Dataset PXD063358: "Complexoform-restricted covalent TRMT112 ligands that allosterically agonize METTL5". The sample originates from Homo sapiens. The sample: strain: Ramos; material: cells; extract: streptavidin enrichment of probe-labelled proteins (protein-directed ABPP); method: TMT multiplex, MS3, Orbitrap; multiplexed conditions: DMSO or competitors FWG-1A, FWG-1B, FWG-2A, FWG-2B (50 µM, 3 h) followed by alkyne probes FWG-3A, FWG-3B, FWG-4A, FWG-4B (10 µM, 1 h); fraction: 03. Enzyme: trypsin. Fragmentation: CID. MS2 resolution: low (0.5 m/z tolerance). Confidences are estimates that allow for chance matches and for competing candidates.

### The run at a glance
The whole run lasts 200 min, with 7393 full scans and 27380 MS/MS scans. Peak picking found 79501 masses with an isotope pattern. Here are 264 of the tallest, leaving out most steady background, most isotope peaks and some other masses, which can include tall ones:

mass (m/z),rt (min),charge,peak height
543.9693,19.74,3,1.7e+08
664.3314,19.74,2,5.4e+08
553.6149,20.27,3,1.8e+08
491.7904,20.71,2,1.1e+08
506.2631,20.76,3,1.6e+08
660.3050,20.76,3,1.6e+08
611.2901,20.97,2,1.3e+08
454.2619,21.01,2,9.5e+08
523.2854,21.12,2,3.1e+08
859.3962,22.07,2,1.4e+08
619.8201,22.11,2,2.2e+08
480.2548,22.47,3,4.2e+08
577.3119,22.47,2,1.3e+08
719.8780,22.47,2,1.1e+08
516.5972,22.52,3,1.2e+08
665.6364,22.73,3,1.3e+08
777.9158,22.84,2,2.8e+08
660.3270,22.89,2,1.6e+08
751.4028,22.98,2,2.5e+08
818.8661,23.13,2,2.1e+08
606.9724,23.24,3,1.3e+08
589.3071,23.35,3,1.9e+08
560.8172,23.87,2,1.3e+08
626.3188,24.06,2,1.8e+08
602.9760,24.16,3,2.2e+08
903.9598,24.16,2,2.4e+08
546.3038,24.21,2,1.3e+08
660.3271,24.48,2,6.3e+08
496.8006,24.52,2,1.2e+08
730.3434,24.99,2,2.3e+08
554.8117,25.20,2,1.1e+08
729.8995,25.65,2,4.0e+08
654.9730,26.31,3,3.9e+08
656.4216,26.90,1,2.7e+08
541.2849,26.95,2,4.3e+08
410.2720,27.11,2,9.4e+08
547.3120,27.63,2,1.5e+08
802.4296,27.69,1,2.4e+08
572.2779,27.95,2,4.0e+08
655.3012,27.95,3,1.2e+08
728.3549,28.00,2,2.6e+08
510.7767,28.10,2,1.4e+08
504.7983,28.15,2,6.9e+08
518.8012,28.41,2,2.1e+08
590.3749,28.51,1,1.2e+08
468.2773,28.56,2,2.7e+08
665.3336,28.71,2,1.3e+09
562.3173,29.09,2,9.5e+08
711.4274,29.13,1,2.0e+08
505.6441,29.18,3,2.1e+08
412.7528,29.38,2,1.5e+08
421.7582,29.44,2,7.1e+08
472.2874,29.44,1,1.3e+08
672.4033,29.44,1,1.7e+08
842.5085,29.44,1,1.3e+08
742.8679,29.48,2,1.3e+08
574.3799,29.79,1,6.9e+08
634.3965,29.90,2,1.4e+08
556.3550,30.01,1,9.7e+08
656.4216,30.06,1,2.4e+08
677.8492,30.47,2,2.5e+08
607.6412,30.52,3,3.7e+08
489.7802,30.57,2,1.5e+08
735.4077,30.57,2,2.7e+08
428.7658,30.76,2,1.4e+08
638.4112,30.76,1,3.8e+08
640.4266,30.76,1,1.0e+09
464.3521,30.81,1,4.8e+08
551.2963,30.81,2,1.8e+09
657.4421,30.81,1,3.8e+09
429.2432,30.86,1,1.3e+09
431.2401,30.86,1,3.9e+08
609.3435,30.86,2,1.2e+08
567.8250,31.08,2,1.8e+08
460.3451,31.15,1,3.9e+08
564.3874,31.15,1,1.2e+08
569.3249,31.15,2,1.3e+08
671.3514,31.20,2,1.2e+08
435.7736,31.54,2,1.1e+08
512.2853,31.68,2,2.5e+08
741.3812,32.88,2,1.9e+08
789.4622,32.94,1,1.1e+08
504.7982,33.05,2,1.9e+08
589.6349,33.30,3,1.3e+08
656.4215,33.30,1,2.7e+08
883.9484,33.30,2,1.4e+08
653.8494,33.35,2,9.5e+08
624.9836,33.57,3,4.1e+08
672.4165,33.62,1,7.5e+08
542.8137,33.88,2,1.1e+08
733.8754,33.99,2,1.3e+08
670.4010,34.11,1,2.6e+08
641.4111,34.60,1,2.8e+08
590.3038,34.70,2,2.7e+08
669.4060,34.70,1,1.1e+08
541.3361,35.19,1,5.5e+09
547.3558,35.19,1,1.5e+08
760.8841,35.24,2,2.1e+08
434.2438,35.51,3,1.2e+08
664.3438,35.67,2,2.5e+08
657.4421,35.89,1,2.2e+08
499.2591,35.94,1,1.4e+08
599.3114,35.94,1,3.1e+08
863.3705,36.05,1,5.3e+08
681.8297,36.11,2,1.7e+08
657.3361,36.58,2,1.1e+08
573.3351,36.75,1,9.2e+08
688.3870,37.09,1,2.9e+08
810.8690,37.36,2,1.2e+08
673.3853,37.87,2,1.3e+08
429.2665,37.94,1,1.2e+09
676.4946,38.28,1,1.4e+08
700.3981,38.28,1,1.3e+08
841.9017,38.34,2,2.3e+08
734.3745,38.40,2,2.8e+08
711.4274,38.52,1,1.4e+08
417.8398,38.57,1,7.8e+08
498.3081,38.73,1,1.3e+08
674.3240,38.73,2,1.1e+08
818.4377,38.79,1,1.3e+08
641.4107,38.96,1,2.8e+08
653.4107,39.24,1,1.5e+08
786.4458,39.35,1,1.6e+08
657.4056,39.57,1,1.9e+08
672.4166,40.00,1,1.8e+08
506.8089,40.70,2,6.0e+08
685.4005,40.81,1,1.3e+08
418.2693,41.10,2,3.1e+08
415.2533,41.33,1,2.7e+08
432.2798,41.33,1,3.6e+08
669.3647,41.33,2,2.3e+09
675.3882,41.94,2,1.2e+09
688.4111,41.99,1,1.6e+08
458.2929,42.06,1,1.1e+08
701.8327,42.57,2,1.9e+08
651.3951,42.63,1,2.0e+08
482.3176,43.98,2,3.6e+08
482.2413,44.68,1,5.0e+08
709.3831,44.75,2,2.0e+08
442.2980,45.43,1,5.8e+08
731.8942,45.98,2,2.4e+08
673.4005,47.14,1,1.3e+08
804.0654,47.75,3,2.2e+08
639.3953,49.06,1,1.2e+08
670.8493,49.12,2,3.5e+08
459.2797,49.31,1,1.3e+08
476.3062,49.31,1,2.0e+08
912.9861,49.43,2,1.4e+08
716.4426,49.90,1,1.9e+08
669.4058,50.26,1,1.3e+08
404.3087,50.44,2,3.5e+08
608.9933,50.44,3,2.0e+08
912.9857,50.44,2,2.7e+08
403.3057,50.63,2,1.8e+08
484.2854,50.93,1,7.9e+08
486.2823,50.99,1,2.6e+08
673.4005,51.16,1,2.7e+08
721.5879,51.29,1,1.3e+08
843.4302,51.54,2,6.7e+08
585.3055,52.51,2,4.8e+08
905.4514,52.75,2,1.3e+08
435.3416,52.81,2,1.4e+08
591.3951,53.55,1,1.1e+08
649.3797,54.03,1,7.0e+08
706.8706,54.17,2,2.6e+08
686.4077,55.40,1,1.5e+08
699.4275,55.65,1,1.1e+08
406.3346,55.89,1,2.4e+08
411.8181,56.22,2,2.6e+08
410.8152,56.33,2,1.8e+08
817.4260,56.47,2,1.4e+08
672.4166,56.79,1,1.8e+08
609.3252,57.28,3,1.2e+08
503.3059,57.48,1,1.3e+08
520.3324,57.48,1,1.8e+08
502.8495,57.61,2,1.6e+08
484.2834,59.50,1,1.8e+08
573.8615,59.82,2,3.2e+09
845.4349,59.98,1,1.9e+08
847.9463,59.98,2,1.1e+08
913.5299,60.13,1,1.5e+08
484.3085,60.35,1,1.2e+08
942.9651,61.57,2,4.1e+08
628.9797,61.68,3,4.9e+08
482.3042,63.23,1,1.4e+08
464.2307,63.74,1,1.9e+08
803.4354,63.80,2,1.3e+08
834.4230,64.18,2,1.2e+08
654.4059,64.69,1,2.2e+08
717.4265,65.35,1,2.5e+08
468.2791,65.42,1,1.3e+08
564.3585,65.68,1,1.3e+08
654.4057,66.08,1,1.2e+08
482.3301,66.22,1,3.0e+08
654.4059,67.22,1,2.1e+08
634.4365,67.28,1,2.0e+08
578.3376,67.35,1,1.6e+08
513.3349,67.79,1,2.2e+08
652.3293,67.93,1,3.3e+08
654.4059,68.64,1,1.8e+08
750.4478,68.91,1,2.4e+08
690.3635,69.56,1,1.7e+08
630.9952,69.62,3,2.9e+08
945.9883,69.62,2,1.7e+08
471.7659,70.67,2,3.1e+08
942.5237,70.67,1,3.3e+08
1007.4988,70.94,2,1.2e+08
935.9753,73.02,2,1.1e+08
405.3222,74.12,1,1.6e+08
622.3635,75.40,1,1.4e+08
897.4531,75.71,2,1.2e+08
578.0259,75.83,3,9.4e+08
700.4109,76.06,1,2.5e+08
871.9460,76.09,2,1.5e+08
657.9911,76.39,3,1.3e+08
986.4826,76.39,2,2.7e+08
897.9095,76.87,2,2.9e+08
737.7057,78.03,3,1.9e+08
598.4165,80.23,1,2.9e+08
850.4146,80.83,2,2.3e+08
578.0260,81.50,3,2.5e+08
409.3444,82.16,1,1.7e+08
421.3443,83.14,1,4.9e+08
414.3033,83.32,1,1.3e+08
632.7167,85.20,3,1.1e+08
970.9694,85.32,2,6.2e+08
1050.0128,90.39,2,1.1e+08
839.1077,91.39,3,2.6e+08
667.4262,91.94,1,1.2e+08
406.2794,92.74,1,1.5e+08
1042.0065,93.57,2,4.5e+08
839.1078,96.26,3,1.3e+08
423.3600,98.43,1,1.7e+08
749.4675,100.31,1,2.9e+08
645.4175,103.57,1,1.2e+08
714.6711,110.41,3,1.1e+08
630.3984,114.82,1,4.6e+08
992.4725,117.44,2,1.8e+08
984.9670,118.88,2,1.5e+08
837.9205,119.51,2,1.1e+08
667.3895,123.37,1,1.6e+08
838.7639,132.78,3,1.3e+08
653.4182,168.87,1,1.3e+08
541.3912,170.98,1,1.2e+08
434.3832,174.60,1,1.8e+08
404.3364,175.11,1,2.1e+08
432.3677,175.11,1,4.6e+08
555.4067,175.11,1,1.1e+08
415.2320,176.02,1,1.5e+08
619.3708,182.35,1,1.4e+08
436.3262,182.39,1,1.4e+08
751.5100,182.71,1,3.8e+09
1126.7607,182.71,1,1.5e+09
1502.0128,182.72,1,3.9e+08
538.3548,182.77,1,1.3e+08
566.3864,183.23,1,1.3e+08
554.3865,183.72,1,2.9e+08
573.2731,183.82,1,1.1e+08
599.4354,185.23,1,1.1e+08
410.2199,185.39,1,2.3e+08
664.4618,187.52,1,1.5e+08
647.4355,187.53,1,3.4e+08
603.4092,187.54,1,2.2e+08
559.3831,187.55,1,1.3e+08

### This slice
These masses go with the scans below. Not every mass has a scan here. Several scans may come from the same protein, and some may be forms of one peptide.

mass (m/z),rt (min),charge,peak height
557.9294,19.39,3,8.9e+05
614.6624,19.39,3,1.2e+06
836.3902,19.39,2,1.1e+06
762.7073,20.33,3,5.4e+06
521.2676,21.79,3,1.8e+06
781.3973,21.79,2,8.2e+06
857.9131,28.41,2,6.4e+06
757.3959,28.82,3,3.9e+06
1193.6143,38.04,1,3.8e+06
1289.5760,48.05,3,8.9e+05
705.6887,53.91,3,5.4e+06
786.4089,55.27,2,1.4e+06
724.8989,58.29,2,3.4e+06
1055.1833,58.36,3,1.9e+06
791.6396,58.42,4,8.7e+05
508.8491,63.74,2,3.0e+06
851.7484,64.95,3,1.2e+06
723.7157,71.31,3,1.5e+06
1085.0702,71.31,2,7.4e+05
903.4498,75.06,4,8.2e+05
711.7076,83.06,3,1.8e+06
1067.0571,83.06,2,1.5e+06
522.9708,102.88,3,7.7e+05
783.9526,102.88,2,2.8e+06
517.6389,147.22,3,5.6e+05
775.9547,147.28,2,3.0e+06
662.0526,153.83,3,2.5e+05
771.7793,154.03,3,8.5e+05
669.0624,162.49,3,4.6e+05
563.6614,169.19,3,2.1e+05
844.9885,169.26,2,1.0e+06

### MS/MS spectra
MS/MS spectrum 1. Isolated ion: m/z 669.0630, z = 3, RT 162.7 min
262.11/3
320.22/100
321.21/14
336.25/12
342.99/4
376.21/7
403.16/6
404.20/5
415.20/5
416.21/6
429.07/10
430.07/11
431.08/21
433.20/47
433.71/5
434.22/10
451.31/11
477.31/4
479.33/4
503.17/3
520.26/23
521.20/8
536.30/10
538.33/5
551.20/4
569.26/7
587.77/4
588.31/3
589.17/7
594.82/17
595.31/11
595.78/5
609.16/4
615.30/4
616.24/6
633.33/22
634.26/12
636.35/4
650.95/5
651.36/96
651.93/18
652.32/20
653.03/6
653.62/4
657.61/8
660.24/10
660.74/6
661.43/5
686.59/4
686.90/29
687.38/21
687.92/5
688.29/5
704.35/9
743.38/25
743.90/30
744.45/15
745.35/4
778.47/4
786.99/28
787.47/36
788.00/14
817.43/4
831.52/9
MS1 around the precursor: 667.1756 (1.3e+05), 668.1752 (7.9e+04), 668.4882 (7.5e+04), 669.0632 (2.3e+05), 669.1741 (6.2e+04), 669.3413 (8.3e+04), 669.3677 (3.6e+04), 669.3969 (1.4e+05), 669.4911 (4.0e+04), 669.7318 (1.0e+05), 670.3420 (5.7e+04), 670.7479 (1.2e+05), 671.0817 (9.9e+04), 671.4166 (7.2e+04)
Best hit: [TMTpro]-VIQVSPFLLALSGNSR
ID confidence: near certain
Also possible: -
Assignments:
y2 +SR	262.11
y4 +GN	433.20
y5 +S	520.26
y6 +L	633.33
y7 +A	704.35
y8 +L	817.43
b5	831.52
b8++ +PFL	594.82
b9++ +L	651.36
b10++ +A	686.90
b11++ +L	743.90
b12++ +S	787.47
y4-H2O	415.20
y6-H2O	615.30
y5 13C	521.20

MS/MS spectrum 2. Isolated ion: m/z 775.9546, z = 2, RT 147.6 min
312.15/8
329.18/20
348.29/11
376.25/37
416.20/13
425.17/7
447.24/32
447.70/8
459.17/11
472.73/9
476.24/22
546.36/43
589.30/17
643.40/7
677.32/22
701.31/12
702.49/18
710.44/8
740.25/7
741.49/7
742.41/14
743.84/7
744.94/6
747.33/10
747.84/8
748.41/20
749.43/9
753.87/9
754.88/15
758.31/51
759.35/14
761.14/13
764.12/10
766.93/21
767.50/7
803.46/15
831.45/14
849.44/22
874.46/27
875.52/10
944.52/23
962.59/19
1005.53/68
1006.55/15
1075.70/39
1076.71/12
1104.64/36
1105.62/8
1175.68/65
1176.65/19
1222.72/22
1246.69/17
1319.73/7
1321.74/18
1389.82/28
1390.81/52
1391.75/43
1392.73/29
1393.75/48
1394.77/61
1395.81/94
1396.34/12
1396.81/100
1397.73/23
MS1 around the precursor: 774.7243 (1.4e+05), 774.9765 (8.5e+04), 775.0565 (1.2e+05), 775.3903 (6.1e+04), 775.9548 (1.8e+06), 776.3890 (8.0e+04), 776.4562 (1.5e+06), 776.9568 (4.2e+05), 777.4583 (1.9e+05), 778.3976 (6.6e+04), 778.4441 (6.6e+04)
Best hit: [TMTpro]-AAVMATLLFPGR
ID confidence: near certain
Also possible: -
Assignments:
y3 +PGR	329.18
y4 +F	476.24
y5 +L	589.30
y6 +L	702.49
y7 +T	803.46
y8 +A	874.46
y9 +M	1005.53
y10 +V	1104.64
y11 +A	1175.68
b1 +[TMTpro]-A	376.25
b2 +A	447.24
b3 +V	546.36
b4 +M	677.32
b5 +A	748.41
b6 +T	849.44
b7 +L	962.59
b8 +L	1075.70
b9 +F	1222.72
b10 +P	1319.73
y3-NH3	312.15
y4-NH3	459.17
b6-H2O	831.45
b7-H2O	944.52
a1	348.29
precursor-H2O++	766.93
b5 13C	749.43
y8 13C	875.52
y9 13C	1006.55
b8 13C	1076.71
y10 13C	1105.62
y11 13C	1176.65

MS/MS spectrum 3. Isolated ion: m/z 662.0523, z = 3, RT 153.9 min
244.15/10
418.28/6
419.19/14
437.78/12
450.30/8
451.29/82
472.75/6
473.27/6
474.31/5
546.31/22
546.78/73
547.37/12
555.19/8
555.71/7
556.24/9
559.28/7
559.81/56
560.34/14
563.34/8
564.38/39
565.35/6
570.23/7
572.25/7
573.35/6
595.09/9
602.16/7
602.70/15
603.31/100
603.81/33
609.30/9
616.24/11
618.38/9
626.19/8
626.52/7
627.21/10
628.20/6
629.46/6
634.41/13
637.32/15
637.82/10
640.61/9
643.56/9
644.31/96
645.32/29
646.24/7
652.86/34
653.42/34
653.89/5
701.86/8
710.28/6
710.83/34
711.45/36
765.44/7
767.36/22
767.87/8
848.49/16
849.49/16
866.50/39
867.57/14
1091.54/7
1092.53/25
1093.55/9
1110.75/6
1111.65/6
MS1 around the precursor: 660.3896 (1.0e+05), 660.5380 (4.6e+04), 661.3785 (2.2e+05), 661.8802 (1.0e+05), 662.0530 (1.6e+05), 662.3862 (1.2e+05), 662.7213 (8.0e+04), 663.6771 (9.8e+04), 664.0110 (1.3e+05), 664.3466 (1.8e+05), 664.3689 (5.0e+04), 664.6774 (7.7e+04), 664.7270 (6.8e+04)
Best hit: [TMTpro]-IVTFTPFYM[Oxidation]IK[TMTpro]
ID confidence: near certain
Also possible: -
Assignments:
y1 +K[TMTpro]	451.29
y2 +I	564.38
y3 +M[Oxidation]	711.45
y4++ +Y	437.78
y6++ +PF	559.81
b1 +[TMTpro]-I	418.28
b3 +VT	618.38
b4 +F	765.44
b5 +T	866.50
b7 +PF	1110.75
b7++	556.24
b8++ +Y	637.32
b9++ +M[Oxidation]	710.83
b10++ +I	767.36
y2-H2O	546.31
b5-H2O	848.49
b6-H2O++	473.27
b7-H2O	1092.53
b7-H2O++	546.78
b9-H2O++	701.86
y2 13C	565.35
b5 13C	867.57
b7-H2O 13C	1093.55

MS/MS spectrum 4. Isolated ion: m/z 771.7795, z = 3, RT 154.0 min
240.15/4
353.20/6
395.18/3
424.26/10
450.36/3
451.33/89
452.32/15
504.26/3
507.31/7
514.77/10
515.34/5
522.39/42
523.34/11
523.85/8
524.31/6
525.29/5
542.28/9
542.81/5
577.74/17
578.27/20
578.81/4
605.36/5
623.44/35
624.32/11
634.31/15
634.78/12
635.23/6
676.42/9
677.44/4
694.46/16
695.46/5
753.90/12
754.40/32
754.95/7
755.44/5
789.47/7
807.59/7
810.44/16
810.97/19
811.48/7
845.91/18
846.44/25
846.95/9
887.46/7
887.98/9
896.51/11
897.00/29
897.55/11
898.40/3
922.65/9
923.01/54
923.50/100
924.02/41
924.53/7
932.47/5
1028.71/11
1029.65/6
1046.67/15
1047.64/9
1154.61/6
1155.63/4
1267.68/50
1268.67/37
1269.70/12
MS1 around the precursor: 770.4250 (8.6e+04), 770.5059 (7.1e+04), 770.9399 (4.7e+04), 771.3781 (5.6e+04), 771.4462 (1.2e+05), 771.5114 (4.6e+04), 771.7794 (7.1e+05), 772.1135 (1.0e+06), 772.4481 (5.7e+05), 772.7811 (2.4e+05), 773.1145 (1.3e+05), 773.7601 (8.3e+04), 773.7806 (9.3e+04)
Best hit: [TMTpro]-M[Oxidation]LWFQGAIPAAIATAK[TMTpro]
ID confidence: near certain
Also possible: -
Assignments:
y1 +K[TMTpro]	451.33
y2 +A	522.39
y3 +T	623.44
y4 +A	694.46
y5 +I	807.59
y8 +PAA	1046.67
y8++	523.85
b6++	542.28
b7 +A	1154.61
b8 +I	1267.68
b8++	634.31
b11++ +PAA	754.40
b12++ +I	810.44
b13++ +A	846.44
b14++ +T	896.51
y3-H2O	605.36
y4-H2O	676.42
y5-H2O	789.47
y15-H2O++	922.65
b14-H2O++	887.46
a1	424.26
y2 13C	523.34
y3 13C	624.32
y4 13C	695.46
y8 13C	1047.64
b7 13C	1155.63
b8 13C	1268.67

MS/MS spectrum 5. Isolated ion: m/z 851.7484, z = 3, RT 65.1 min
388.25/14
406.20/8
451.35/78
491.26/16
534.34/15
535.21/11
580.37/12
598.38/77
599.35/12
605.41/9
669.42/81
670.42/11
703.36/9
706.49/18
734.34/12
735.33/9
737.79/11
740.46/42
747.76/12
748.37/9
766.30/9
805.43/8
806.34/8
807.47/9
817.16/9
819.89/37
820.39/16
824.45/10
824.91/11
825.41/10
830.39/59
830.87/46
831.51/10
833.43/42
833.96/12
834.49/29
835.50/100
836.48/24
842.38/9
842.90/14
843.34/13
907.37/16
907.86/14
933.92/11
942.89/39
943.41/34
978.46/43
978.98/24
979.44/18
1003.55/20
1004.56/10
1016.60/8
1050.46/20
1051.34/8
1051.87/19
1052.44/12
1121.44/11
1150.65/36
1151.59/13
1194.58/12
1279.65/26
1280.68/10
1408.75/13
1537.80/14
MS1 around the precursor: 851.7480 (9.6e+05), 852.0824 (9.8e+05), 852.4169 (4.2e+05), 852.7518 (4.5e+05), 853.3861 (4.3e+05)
Best hit: [TMTpro]-SVSQEPAFEEEM[Oxidation]EAAM[Oxidation]K[TMTpro]
ID confidence: near certain
Also possible: -
Assignments:
y1 +K[TMTpro]	451.35
y2 +M[Oxidation]	598.38
y3 +A	669.42
y4 +A	740.46
y6 +M[Oxidation]E	1016.60
b2 +[TMTpro]-SV	491.26
b4 +SQ	706.49
b5 +E	835.50
b7 +PA	1003.55
b8 +F	1150.65
b9 +E	1279.65
b10 +E	1408.75
b11 +E	1537.80
b12++ +M[Oxidation]	842.90
b13++ +E	907.37
b14++ +A	942.89
b15++ +A	978.46
b16++ +M[Oxidation]	1051.87
y2-H2O	580.37
b12-H2O++	833.96
b14-H2O++	933.92
a5	807.47
y2 13C	599.35
y3 13C	670.42
b5 13C	836.48
b7 13C	1004.56
b8 13C	1151.59
b9 13C	1280.68

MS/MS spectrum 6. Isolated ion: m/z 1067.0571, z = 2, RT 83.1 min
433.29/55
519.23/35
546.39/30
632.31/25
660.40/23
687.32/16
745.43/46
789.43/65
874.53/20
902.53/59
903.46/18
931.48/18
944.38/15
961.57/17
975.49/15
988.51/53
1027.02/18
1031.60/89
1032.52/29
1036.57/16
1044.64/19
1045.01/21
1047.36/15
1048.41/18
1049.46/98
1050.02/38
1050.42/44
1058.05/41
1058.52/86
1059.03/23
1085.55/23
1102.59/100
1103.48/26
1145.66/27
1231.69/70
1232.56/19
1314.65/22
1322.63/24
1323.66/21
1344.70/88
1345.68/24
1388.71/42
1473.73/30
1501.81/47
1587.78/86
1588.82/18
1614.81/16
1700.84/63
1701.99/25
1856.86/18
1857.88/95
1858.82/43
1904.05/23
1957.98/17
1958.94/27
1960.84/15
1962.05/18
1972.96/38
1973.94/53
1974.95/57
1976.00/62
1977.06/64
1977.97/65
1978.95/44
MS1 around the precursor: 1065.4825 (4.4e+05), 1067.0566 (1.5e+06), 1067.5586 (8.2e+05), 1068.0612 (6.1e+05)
Best hit: [TMTpro]-QINELENGGEILNETR
ID confidence: near certain
Also possible: -
Assignments:
y4	519.23
y5 +L	632.31
y6 +I	745.43
y7 +E	874.53
y8 +G	931.48
y9 +G	988.51
y10 +N	1102.59
y11 +E	1231.69
y12 +L	1344.70
y13 +E	1473.73
y14 +N	1587.78
y15 +I	1700.84
b1 +[TMTpro]-Q	433.29
b2 +I	546.39
b3 +N	660.40
b4 +E	789.43
b5 +L	902.53
b6 +E	1031.60
b7 +N	1145.66
b10 +GGE	1388.71
b11 +I	1501.81
b12 +L	1614.81
b14 +NE	1857.88
b15 +T	1958.94
y10-NH3	1085.55
precursor-H2O++	1058.52
b5 13C	903.46
b6 13C	1032.52
y10 13C	1103.48
y11 13C	1232.56
y12 13C	1345.68
y14 13C	1588.82
y15 13C	1701.99
b14 13C	1858.82

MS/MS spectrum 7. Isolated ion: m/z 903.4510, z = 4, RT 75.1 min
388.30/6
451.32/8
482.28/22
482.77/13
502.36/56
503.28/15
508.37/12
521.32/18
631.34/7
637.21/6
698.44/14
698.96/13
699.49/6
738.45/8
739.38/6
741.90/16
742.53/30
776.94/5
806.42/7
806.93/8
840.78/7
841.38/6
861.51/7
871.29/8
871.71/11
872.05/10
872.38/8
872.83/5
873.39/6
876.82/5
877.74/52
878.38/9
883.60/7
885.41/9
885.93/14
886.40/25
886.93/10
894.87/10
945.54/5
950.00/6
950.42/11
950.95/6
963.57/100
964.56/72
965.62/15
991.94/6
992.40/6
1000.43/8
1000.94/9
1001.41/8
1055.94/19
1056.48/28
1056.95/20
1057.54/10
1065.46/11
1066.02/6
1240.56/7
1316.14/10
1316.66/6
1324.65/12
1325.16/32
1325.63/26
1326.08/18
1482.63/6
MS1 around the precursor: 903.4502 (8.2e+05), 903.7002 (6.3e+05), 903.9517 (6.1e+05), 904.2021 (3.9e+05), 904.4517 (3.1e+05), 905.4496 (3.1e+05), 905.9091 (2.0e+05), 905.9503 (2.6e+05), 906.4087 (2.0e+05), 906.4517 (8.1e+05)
Best hit: [TMTpro]-SEPQS[Phospho]PTEELSEAETESK[TMTpro]PQTEGK[TMTpro]
ID confidence: likely
Also possible: [TMTpro]-SEPQSPTEELS[Phospho]EAETESK[TMTpro]PQTEGK[TMTpro] (long shot)
Assignments (first sequence):
y1 +K[TMTpro]	451.32
y2 +G	508.37
y3 +E	637.21
y4 +T	738.45
y6 +PQ	963.57
y6++	482.28
y7++ +K[TMTpro]	698.44
y9++ +ES	806.42
b2 +[TMTpro]-SE	521.32
b8	1240.56
b10 +EL	1482.63
b15++	1000.94
y6-H2O	945.54
y8++ or b10++	741.90
b13++ or a5	885.41
b16-H2O++ or y14-H2O++	1055.94
b18++ or b19-H3PO4++	1324.65
y6 13C	964.56

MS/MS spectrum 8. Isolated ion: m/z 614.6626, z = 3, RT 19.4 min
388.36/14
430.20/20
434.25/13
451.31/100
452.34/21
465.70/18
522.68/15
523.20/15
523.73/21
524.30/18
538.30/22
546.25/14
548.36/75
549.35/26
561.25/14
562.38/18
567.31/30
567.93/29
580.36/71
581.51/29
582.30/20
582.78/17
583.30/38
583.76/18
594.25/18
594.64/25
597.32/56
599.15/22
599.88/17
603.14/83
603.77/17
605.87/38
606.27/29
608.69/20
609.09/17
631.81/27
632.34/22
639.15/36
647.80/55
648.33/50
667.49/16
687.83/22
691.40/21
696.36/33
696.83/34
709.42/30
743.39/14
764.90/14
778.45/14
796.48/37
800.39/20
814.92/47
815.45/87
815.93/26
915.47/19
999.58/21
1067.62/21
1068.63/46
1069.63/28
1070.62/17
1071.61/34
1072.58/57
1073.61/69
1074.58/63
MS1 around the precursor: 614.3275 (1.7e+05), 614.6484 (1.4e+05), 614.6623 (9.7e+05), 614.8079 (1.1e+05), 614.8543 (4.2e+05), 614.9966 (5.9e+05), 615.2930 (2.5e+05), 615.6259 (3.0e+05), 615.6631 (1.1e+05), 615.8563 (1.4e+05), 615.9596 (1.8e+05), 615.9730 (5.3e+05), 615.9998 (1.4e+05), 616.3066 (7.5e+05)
Best hit: DK[TMTpro]PASENSEEK[TMTpro]
ID confidence: near certain
Also possible: -
Assignments:
y1 +K[TMTpro]	451.31
y2 +E	580.36
y3 +E	709.42
y4 +S	796.48
y9++	647.80
b2 +DK[TMTpro]	548.36
b7++	523.73
b8++ +S	567.31
b9++ +E	631.81
b10++ +E	696.83
y2-H2O	562.38
y3-H2O	691.40
y4-H2O	778.45
precursor-H2O+++	608.69
y1 13C	452.34
b2 13C	549.35
y2 13C	581.51

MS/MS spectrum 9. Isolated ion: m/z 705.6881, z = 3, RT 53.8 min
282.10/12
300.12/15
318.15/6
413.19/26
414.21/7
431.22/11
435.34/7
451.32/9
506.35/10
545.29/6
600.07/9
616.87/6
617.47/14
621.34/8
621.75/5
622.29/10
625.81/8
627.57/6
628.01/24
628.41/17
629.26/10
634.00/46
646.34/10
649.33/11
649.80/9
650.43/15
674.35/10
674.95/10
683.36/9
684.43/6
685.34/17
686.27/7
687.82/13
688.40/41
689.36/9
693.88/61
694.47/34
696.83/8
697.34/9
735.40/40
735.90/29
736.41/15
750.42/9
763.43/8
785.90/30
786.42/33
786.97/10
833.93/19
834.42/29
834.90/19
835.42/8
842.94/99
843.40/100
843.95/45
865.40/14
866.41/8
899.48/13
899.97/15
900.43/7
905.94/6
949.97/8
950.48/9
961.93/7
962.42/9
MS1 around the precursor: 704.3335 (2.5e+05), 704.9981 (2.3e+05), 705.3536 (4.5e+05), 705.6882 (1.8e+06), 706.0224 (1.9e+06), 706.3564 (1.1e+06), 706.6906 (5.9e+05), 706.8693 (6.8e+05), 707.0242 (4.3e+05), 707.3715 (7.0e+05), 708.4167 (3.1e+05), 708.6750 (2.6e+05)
Best hit: unidentified

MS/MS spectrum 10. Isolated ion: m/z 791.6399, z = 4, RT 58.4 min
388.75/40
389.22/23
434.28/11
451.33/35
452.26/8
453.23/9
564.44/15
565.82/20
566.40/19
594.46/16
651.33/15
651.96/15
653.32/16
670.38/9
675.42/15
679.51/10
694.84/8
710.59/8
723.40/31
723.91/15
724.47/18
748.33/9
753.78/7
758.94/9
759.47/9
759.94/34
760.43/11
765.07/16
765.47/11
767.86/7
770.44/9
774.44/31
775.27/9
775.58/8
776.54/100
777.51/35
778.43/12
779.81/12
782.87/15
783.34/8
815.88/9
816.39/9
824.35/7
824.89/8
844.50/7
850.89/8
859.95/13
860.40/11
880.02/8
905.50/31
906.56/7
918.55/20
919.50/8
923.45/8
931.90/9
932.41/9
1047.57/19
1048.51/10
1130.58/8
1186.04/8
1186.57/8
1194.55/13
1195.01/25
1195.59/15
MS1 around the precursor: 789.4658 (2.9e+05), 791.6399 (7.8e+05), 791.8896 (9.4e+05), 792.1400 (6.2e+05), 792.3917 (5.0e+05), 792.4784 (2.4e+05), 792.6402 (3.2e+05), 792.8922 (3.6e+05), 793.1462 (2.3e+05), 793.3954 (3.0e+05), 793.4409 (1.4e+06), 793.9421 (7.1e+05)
Best hit: [TMTpro]-ELQDGAESNGGGGGGGAGSGGGPGAEPDLK[TMTpro]
ID confidence: near certain
Also possible: -
Assignments:
y1 +K[TMTpro]	451.33
y2 +L	564.44
y3 +D	679.51
y4 +P	776.54
y4++	388.75
y5 +E	905.50
y8++ +PGA	565.82
y9++ +G	594.46
y13++	723.40
y14++ +A	758.94
y17++ +GGG	844.50
b1 +[TMTpro]-E	434.28
b3 +LQ	675.42
b6 +DGA	918.55
b7 +E	1047.57
b12++	710.59
b16++	824.35
b17++ +A	859.95
b19++ +GS	932.41
b26++	1194.55
b17-H2O++	850.89
y1 13C	452.26
y4 13C	777.51
y5 13C	906.56
b6 13C	919.50
b7 13C	1048.51

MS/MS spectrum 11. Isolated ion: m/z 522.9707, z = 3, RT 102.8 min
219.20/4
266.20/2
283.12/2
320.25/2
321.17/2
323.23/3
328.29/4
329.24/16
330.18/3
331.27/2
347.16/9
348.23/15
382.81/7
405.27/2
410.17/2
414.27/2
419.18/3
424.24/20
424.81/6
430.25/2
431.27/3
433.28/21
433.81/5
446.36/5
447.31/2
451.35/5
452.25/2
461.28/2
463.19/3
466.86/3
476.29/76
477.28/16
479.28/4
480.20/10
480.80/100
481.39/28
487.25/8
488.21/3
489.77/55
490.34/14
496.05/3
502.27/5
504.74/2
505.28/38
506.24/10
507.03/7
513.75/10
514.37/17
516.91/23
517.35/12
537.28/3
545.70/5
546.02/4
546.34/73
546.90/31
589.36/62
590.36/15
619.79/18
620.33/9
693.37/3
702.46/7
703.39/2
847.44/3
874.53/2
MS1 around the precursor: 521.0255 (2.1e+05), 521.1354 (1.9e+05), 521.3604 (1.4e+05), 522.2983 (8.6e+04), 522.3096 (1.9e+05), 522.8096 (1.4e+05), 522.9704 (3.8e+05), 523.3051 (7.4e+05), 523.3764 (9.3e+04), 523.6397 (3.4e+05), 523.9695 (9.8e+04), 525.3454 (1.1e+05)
Against scan 2, the neutral mass is about 16.00 Da heavier. Recurring here: that scan's y3, y4, y5, y6 and y8. Shifted by that mass: that scan's b4 to 693.37.
Best hit: [TMTpro]-AAVM[Oxidation]ATLLFPGR
ID confidence: near certain
Also possible: -
Assignments:
y3 +PGR	329.24
y4 +F	476.29
y5 +L	589.36
y6 +L	702.46
y8 +AT	874.53
b4	693.37
b6++ +AT	433.28
b7++ +L	489.77
b9++ +LF	619.79
b6-H2O++	424.24
b7-H2O++	480.80
a1	348.23
b3 or b8++	546.34
precursor-H2O+++	517.35
y4 13C	477.28
y5 13C	590.36
y6 13C	703.39

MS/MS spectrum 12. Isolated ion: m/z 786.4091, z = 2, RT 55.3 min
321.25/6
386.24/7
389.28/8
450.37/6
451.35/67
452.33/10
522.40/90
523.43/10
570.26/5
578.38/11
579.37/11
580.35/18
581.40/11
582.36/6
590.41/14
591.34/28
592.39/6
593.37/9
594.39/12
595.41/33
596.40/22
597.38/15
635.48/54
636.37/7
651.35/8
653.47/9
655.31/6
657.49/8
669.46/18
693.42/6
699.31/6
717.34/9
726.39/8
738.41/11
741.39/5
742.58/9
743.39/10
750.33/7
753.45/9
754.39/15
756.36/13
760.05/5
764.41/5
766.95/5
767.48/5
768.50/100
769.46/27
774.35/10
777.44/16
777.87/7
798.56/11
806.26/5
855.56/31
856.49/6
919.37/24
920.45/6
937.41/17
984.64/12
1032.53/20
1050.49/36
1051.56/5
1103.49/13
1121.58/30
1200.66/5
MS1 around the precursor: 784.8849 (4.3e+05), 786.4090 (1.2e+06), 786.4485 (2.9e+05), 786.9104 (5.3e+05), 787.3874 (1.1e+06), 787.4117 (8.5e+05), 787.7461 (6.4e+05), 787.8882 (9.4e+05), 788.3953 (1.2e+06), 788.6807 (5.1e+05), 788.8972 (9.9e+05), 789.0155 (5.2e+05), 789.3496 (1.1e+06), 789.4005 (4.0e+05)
Best hit: EELSEEGYLAK[TMTpro]
ID confidence: near certain
Also possible: -
Assignments:
y1 +K[TMTpro]	451.35
y2 +A	522.40
y3 +L	635.48
y4 +Y	798.56
y5 +G	855.56
y6 +E	984.64
y8 +SE	1200.66
y9++ +L	657.49
b6	717.34
b7 +G	774.35
b8 +Y	937.41
b9 +L	1050.49
b10 +A	1121.58
b5-H2O	570.26
b6-H2O	699.31
b7-H2O	756.36
b8-H2O	919.37
b9-H2O	1032.53
b10-H2O	1103.49
precursor-H2O++	777.44
y1 13C	452.33
y2 13C	523.43
y3 13C	636.37
y5 13C	856.49
b8-H2O 13C	920.45
b9 13C	1051.56

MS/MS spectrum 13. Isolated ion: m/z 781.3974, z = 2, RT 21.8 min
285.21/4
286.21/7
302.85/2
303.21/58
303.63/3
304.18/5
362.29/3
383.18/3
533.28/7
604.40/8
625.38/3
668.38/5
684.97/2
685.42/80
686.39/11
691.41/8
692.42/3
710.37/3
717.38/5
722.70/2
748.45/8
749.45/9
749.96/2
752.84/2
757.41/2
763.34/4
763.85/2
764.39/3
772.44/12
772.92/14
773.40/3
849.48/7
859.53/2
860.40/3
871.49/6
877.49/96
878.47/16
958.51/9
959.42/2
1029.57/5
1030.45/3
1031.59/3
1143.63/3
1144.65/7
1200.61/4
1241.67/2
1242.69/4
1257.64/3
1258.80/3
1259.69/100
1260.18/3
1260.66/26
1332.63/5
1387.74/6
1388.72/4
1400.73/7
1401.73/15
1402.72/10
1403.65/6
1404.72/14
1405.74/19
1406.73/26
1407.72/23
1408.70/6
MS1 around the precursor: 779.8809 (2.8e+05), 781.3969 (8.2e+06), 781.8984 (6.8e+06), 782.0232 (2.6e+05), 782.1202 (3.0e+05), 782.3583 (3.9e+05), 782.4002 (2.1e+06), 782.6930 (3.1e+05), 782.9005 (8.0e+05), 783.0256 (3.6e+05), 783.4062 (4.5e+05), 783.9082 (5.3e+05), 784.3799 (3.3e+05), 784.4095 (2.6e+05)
Best hit: [TMTpro]-GGNASGEPGLDQR
ID confidence: near certain
Also possible: -
Assignments:
y2 +QR	303.21
y6	685.42
y8 +GE	871.49
y9 +S	958.51
y10 +A	1029.57
y11 +N	1143.63
y12 +G	1200.61
b1 +[TMTpro]-G	362.29
b3 +GN	533.28
b4 +A	604.40
b5 +S	691.41
b6 +G	748.45
b7 +E	877.49
b9 +PG	1031.59
b10 +L	1144.65
b11 +D	1259.69
b12 +Q	1387.74
y2-H2O	285.21
y2-NH3	286.21
y6-NH3	668.38
b7-H2O	859.53
b7-NH3	860.40
b11-H2O	1241.67
b11-NH3	1242.69
a7	849.48
precursor-H2O++	772.44
y6 13C	686.39
b5 13C	692.42
b7 13C	878.47
y9 13C	959.42
y10 13C	1030.45
b12 13C	1388.72

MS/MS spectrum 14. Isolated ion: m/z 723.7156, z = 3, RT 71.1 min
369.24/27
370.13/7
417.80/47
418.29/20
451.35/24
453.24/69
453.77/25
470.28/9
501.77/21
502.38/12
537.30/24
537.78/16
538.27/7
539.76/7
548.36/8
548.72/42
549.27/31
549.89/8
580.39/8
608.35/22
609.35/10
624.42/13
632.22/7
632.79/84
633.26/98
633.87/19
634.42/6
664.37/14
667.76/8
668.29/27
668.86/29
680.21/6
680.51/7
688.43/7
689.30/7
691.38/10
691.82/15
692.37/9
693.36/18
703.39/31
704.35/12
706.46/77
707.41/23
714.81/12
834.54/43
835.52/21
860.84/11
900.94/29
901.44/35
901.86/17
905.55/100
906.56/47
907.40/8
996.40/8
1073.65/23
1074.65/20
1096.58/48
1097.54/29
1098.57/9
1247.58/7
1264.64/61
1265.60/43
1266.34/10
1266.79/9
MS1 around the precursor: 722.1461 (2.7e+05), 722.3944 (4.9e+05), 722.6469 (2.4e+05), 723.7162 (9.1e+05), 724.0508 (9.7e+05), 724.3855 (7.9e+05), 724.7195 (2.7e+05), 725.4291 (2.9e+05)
Best hit: [TMTpro]-ESSIIAPAPAEDVDTPPR
ID confidence: very likely
Also possible: -
Assignments:
y3 +PPR	369.24
y4 +T	470.28
y10	1096.58
y10++	548.72
y12 +PA	1264.64
y12++	633.26
y13++ +A	668.29
b3 +[TMTpro]-ESS	608.35
b5 +II	834.54
b5++	417.80
b6 +A	905.55
b8 +PA	1073.65
b15++	901.44
y10-H2O++	539.76
y12-NH3	1247.58
b4-H2O	703.39
a3	580.39
y4-NH3 or b6++	453.24
y3 13C	370.13
b3 13C	609.35
b4-H2O 13C	704.35
b5 13C	835.52
b6 13C	906.56
b8 13C	1074.65
y10 13C	1097.54
y12 13C	1265.60

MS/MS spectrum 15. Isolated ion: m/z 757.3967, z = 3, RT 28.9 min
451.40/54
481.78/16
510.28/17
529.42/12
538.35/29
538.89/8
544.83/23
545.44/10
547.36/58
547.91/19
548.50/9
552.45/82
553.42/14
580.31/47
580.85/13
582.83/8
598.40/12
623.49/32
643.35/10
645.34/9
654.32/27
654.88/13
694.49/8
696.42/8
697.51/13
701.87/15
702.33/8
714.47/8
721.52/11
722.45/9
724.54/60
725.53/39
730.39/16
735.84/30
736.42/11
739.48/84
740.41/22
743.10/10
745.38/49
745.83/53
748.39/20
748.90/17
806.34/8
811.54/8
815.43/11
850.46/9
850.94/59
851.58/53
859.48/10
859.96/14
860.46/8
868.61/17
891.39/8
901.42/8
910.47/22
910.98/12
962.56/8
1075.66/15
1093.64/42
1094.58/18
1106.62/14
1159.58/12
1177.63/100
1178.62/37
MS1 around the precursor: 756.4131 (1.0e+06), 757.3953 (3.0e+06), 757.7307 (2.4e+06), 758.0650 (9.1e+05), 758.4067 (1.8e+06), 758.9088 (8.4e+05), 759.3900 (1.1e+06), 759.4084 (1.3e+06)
Best hit: [TMTpro]-AEEEQAGSAPGAGSTATK[TMTpro]
ID confidence: near certain
Also possible: -
Assignments:
y1 +K[TMTpro]	451.40
y2 +T	552.45
y3 +A	623.49
y4 +T	724.54
y5 +S	811.54
y6 +G	868.61
y9 +PGA	1093.64
y9++	547.36
y10++ +A	582.83
y12++ +GS	654.88
b6	962.56
b8 +GS	1106.62
b9 +A	1177.63
b12++ +PGA	701.87
b13++ +G	730.39
b16++ +STA	859.96
b17++ +T	910.47
b9-H2O	1159.58
b9-H2O++	580.31
b13-H2O++	721.52
b16-H2O++	850.94
y2 13C	553.42
y9 13C	1094.58
b9 13C	1178.62

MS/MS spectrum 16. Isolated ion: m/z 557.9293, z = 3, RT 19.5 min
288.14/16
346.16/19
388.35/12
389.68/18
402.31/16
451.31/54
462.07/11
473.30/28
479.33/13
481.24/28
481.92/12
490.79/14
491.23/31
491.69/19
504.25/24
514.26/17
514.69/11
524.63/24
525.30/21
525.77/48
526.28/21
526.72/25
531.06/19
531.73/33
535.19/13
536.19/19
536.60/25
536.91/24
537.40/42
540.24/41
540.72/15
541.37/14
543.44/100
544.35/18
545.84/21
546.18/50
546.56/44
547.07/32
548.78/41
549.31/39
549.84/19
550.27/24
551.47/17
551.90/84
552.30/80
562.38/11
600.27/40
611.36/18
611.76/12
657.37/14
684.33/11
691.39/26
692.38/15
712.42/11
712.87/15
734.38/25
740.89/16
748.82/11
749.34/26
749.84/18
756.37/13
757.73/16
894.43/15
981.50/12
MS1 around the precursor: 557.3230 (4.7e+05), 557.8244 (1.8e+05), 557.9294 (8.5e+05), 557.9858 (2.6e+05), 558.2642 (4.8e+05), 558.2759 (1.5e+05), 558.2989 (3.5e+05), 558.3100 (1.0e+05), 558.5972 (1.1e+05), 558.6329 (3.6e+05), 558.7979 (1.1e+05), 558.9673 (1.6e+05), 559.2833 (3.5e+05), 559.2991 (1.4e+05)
Best hit: [TMTpro]-EQESC[Carbamidomethyl]NM[Oxidation]ANIR
ID confidence: near certain
Also possible: -
Assignments:
y2 +IR	288.14
y3 +N	402.31
y4 +A	473.30
y6 +NM[Oxidation]	734.38
y7 +C[Carbamidomethyl]	894.43
y8 +S	981.50
y8++	491.23
b2 +[TMTpro]-EQ	562.38
b3 +E	691.39
b7++	600.27
b10++ +ANI	749.34
precursor-H2O+++	551.90
b3 13C	692.38

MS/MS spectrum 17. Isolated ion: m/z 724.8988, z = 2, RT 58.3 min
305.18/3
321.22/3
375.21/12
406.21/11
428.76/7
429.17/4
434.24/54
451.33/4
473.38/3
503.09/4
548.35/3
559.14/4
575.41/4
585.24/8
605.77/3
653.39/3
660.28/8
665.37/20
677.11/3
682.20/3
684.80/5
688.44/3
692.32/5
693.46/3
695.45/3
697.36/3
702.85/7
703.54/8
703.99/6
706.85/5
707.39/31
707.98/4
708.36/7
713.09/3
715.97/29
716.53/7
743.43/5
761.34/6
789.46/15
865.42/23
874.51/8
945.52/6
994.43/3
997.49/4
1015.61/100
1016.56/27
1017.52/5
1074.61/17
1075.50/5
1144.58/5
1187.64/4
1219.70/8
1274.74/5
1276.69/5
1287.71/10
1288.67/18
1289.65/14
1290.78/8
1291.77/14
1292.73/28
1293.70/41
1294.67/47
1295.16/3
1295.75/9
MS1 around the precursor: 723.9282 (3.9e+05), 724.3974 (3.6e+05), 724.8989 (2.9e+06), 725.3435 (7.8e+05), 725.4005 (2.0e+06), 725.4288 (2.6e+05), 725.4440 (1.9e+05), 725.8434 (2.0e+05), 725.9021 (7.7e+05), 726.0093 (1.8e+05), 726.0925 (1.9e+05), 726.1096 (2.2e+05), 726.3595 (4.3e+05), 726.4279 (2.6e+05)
Best hit: [TMTpro]-EPETLAEISR
ID confidence: near certain
Also possible: -
Assignments:
y3 +ISR	375.21
y5 +AE	575.41
y6 +L	688.44
y7 +T	789.46
y9 +PE	1015.61
b1 +[TMTpro]-E	434.24
b3 +PE	660.28
b4 +T	761.34
b5 +L	874.51
b6 +A	945.52
b7 +E	1074.61
b8 +I	1187.64
b9 +S	1274.74
y9-H2O	997.49
b4-H2O	743.43
a1	406.21
precursor-H2O++	715.97
y9 13C	1016.56
b7 13C	1075.50

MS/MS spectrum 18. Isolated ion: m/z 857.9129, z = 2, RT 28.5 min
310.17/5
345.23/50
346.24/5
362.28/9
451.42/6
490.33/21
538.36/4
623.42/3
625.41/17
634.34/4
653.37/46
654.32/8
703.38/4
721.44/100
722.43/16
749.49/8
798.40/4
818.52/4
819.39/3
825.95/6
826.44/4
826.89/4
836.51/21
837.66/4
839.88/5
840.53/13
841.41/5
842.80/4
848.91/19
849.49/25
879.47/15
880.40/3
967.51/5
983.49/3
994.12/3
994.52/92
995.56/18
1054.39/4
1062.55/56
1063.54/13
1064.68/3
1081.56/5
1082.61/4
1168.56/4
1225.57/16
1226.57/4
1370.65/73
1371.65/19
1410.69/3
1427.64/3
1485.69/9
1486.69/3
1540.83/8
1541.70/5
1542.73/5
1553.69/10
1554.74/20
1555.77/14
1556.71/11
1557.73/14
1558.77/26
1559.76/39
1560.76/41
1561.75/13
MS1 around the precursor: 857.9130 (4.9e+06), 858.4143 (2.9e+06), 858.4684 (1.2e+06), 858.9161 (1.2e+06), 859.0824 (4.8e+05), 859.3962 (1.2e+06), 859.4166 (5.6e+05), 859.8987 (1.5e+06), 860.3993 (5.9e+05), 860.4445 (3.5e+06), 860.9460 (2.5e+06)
Best hit: [TMTpro]-GQYPEDSSSDGLR
ID confidence: near certain
Also possible: -
Assignments:
y3 +GLR	345.23
y6 +SSD	634.34
y7 +S	721.44
y8 +D	836.51
y10 +PE	1062.55
y11 +Y	1225.57
b1 +[TMTpro]-G	362.28
b2 +Q	490.33
b3 +Y	653.37
b5 +PE	879.47
b6 +D	994.52
b7 +S	1081.56
b8 +S	1168.56
b10 +SD	1370.65
b11 +G	1427.64
b12 +L	1540.83
y7-H2O	703.38
y8-H2O	818.52
b11-NH3	1410.69
a3	625.41
precursor-H2O++	848.91
b3 13C	654.32
y8 13C	837.66
b5 13C	880.40
b6 13C	995.56
b7 13C	1082.61
y11 13C	1226.57
b10 13C	1371.65
b12 13C	1541.70

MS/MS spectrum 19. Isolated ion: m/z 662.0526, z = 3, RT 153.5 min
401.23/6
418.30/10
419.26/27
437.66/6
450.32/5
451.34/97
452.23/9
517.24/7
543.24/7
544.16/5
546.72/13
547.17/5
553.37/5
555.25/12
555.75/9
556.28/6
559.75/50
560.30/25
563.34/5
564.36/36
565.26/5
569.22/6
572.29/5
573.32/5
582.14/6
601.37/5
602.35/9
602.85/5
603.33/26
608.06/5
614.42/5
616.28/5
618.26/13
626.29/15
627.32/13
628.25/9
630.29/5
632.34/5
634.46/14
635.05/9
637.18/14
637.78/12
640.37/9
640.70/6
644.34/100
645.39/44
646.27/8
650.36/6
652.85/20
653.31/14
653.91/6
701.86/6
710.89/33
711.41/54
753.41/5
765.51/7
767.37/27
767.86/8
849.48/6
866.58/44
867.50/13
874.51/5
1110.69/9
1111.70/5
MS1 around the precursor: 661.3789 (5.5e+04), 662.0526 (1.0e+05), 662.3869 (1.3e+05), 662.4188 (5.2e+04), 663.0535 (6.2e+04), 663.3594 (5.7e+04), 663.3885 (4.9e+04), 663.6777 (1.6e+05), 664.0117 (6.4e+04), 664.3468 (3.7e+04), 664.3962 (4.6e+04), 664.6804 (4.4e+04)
The same precursor as scan 3 and at about the same time. Shared peaks include scan 3's b7++, b8++, b9++, b10++, y1, y2, y3 and y6++.
Best hit: [TMTpro]-IVTFTPFYM[Oxidation]IK[TMTpro]
ID confidence: near certain
Also possible: -
Assignments:
y1 +K[TMTpro]	451.34
y2 +I	564.36
y3 +M[Oxidation]	711.41
y4 +Y	874.51
y6++ +PF	559.75
b1 +[TMTpro]-I	418.30
b3 +VT	618.26
b4 +F	765.51
b5 +T	866.58
b7 +PF	1110.69
b7++	555.75
b8++ +Y	637.78
b9++ +M[Oxidation]	710.89
b10++ +I	767.37
b9-H2O++	701.86
y1 13C	452.23
y2 13C	565.26
b5 13C	867.50
b7 13C	1111.70

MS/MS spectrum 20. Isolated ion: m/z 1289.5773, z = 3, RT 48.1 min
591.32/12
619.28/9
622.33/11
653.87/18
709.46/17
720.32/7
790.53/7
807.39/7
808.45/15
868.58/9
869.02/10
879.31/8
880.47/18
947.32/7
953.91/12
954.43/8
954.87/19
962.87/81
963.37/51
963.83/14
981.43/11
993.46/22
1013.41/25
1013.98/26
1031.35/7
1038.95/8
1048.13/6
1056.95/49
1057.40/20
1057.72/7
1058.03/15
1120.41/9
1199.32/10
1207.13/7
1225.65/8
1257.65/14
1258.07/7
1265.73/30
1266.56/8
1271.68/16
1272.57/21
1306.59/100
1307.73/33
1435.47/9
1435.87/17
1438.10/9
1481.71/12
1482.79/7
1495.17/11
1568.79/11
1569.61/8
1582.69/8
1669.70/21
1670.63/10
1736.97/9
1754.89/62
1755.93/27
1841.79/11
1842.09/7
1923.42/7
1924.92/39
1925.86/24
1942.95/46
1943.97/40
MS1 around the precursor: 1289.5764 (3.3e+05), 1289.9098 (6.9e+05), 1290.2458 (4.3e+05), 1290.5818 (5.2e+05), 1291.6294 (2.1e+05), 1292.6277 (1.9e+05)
Best hit: [TMTpro]-SETSVANGSQSESSVSTPSASFEPNNTC[Carbamidomethyl]ENSQSR
ID confidence: near certain
Also possible: -
Assignments:
y5	591.32
y6 +E	720.32
y7 +C[Carbamidomethyl]	880.47
y8 +T	981.43
y11 +PNN	1306.59
y11++	653.87
y13 +FE	1582.69
y14 +S	1669.70
y17 +PSA	1924.92
y17++	962.87
y18++ +T	1013.41
y19++ +S	1056.95
y23++	1258.07
y27++	1438.10
b3 +[TMTpro]-SET	622.33
b4 +S	709.46
b5 +V	808.45
b7 +AN	993.46
b10 +GSQ	1265.73
b12 +SE	1481.71
b13 +S	1568.79
b15 +SV	1754.89
b16 +S	1841.79
b17 +T	1942.95
y19-H2O++	1048.13
b5-H2O	790.53
b15-H2O	1736.97
b10 13C	1266.56
y11 13C	1307.73
b12 13C	1482.79
b13 13C	1569.61
y14 13C	1670.63
b15 13C	1755.93
y17 13C	1925.86
b17 13C	1943.97

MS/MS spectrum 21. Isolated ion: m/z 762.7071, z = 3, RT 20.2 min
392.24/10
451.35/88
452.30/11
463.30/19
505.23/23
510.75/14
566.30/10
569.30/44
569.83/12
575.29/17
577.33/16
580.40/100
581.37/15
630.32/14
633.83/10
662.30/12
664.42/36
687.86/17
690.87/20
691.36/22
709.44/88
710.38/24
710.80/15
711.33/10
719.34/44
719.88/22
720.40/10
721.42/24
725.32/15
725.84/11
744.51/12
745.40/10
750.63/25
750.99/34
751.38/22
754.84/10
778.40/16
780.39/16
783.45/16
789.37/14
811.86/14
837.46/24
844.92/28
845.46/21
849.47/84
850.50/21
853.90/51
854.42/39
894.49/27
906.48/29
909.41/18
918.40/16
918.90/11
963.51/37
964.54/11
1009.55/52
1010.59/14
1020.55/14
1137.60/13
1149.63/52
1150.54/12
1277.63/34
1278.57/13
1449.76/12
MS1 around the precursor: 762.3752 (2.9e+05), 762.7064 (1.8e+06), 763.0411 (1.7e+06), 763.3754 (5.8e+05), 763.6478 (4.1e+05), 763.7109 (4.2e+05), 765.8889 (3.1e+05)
Best hit: [TMTpro]-SAGGSGGAGGGEQN[Deamidated]GQEEK[TMTpro]
ID confidence: near certain
Also possible: -
Assignments:
y1 +K[TMTpro]	451.35
y2 +E	580.40
y3 +E	709.44
y4 +Q	837.46
y5 +G	894.49
y6 +N[Deamidated]	1009.55
y7 +Q	1137.60
y7++	569.30
y8++ +E	633.83
y9++ +G	662.30
y10++ +G	690.87
y11++ +G	719.34
y12++ +A	754.84
y13++ +G	783.45
y14++ +G	811.86
b1 +[TMTpro]-S	392.24
b2 +A	463.30
b4 +GG	577.33
b5 +S	664.42
b6 +G	721.42
b7 +G	778.40
b8 +A	849.47
b9 +G	906.48
b10 +G	963.51
b11 +G	1020.55
b11++	510.75
b12 +E	1149.63
b12++	575.29
b13 +Q	1277.63
b15 +N[Deamidated]G	1449.76
b15++	725.32
b16++ +Q	789.37
b17++ +E	853.90
b18++ +E	918.40
b12-H2O++	566.30
b13-H2O++	630.32
b14-H2O++	687.86
b16-H2O++	780.39
b17-H2O++	844.92
b18-H2O++	909.41
y1 13C	452.30
y2 13C	581.37
y3 13C	710.38
b8 13C	850.50
b10 13C	964.54
y6 13C	1010.59
b12 13C	1150.54
b13 13C	1278.57

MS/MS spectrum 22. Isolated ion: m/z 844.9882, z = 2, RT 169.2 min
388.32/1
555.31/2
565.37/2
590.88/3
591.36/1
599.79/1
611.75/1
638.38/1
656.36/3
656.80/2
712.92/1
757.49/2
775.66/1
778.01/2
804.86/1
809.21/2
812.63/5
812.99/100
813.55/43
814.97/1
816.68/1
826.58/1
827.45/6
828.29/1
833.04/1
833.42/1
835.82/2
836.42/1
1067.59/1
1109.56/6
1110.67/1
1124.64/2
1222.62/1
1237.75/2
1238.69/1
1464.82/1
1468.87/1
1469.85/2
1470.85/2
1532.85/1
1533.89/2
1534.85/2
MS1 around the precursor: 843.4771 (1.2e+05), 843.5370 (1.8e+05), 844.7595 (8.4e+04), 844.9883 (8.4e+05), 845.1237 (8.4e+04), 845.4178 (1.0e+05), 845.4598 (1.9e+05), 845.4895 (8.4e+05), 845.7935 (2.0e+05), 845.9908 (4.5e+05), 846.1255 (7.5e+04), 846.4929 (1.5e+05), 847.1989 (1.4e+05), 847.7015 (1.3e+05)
Best hit: [TMTpro]-M[Oxidation]LGYFSLVGLLR
ID confidence: very likely
Also possible: -
Assignments:
y10	1124.64
y11 +L	1237.75
y11 13C	1238.69

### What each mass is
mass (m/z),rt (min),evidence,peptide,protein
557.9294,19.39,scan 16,[TMTpro]-EQESC[Carbamidomethyl]NM[Oxidation]ANIR,UTP6
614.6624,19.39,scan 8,DK[TMTpro]PASENSEEK[TMTpro],ARID1A
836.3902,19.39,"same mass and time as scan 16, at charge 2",[TMTpro]-EQESC[Carbamidomethyl]NM[Oxidation]ANIR,UTP6
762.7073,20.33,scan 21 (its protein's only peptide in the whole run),[TMTpro]-SAGGSGGAGGGEQN[Deamidated]GQEEK[TMTpro],SMAD2 (rests on one peptide)
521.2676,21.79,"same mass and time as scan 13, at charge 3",[TMTpro]-GGNASGEPGLDQR,KDM3B
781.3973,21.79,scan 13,[TMTpro]-GGNASGEPGLDQR,KDM3B
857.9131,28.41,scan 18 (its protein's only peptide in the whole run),[TMTpro]-GQYPEDSSSDGLR,HERPUD1 (rests on one peptide)
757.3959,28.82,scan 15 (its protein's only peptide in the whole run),[TMTpro]-AEEEQAGSAPGAGSTATK[TMTpro],ARHGAP45 (rests on one peptide)
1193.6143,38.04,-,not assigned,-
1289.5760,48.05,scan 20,[TMTpro]-SETSVANGSQSESSVSTPSASFEPNNTC[Carbamidomethyl]ENSQSR,UBXN4
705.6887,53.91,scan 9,not assigned,-
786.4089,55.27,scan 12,EELSEEGYLAK[TMTpro],DNMT1
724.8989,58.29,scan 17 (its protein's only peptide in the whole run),[TMTpro]-EPETLAEISR,FHIP2A (rests on one peptide)
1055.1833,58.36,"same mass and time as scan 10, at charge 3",[TMTpro]-ELQDGAESNGGGGGGGAGSGGGPGAEPDLK[TMTpro],ARID1A
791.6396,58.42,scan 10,[TMTpro]-ELQDGAESNGGGGGGGAGSGGGPGAEPDLK[TMTpro],ARID1A
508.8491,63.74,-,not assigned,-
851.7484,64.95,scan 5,[TMTpro]-SVSQEPAFEEEM[Oxidation]EAAM[Oxidation]K[TMTpro],SNX19
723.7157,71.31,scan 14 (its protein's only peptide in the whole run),[TMTpro]-ESSIIAPAPAEDVDTPPR,EZH2 (rests on one peptide)
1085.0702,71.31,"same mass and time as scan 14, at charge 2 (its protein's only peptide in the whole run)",[TMTpro]-ESSIIAPAPAEDVDTPPR,EZH2 (rests on one peptide)
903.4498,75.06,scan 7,[TMTpro]-SEPQS[Phospho]PTEELSEAETESK[TMTpro]PQTEGK[TMTpro] (uncertain),"SNX19, if the peptide is right"
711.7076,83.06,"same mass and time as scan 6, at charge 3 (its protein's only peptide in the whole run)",[TMTpro]-QINELENGGEILNETR,GATB (rests on one peptide)
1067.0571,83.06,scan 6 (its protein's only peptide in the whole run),[TMTpro]-QINELENGGEILNETR,GATB (rests on one peptide)
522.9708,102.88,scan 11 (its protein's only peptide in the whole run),[TMTpro]-AAVM[Oxidation]ATLLFPGR,APIP (rests on one peptide)
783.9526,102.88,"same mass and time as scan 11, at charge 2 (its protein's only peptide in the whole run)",[TMTpro]-AAVM[Oxidation]ATLLFPGR,APIP (rests on one peptide)
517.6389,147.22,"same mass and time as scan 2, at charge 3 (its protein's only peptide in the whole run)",[TMTpro]-AAVMATLLFPGR,APIP (rests on one peptide)
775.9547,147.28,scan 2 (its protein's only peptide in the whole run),[TMTpro]-AAVMATLLFPGR,APIP (rests on one peptide)
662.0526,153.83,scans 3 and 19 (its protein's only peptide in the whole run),[TMTpro]-IVTFTPFYM[Oxidation]IK[TMTpro],VPS13A (rests on one peptide)
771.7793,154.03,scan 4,[TMTpro]-M[Oxidation]LWFQGAIPAAIATAK[TMTpro],UBXN4
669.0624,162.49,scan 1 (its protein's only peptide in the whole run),[TMTpro]-VIQVSPFLLALSGNSR,RPP14 (rests on one peptide)
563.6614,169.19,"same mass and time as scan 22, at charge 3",[TMTpro]-M[Oxidation]LGYFSLVGLLR,EIF3L
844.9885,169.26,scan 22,[TMTpro]-M[Oxidation]LGYFSLVGLLR,EIF3L

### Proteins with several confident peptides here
- Scans 4 and 20: 2 peptides of UBX domain-containing protein 4 (UBXN4, Q92575). These scans cover residues 1-16 and 117-150 of its 508 residues.
- Scans 8 and 10: 2 peptides of AT-rich interactive domain-containing protein 1A (ARID1A, O14497). These scans cover residues 72-101 and 1794-1804 of its 2285 residues.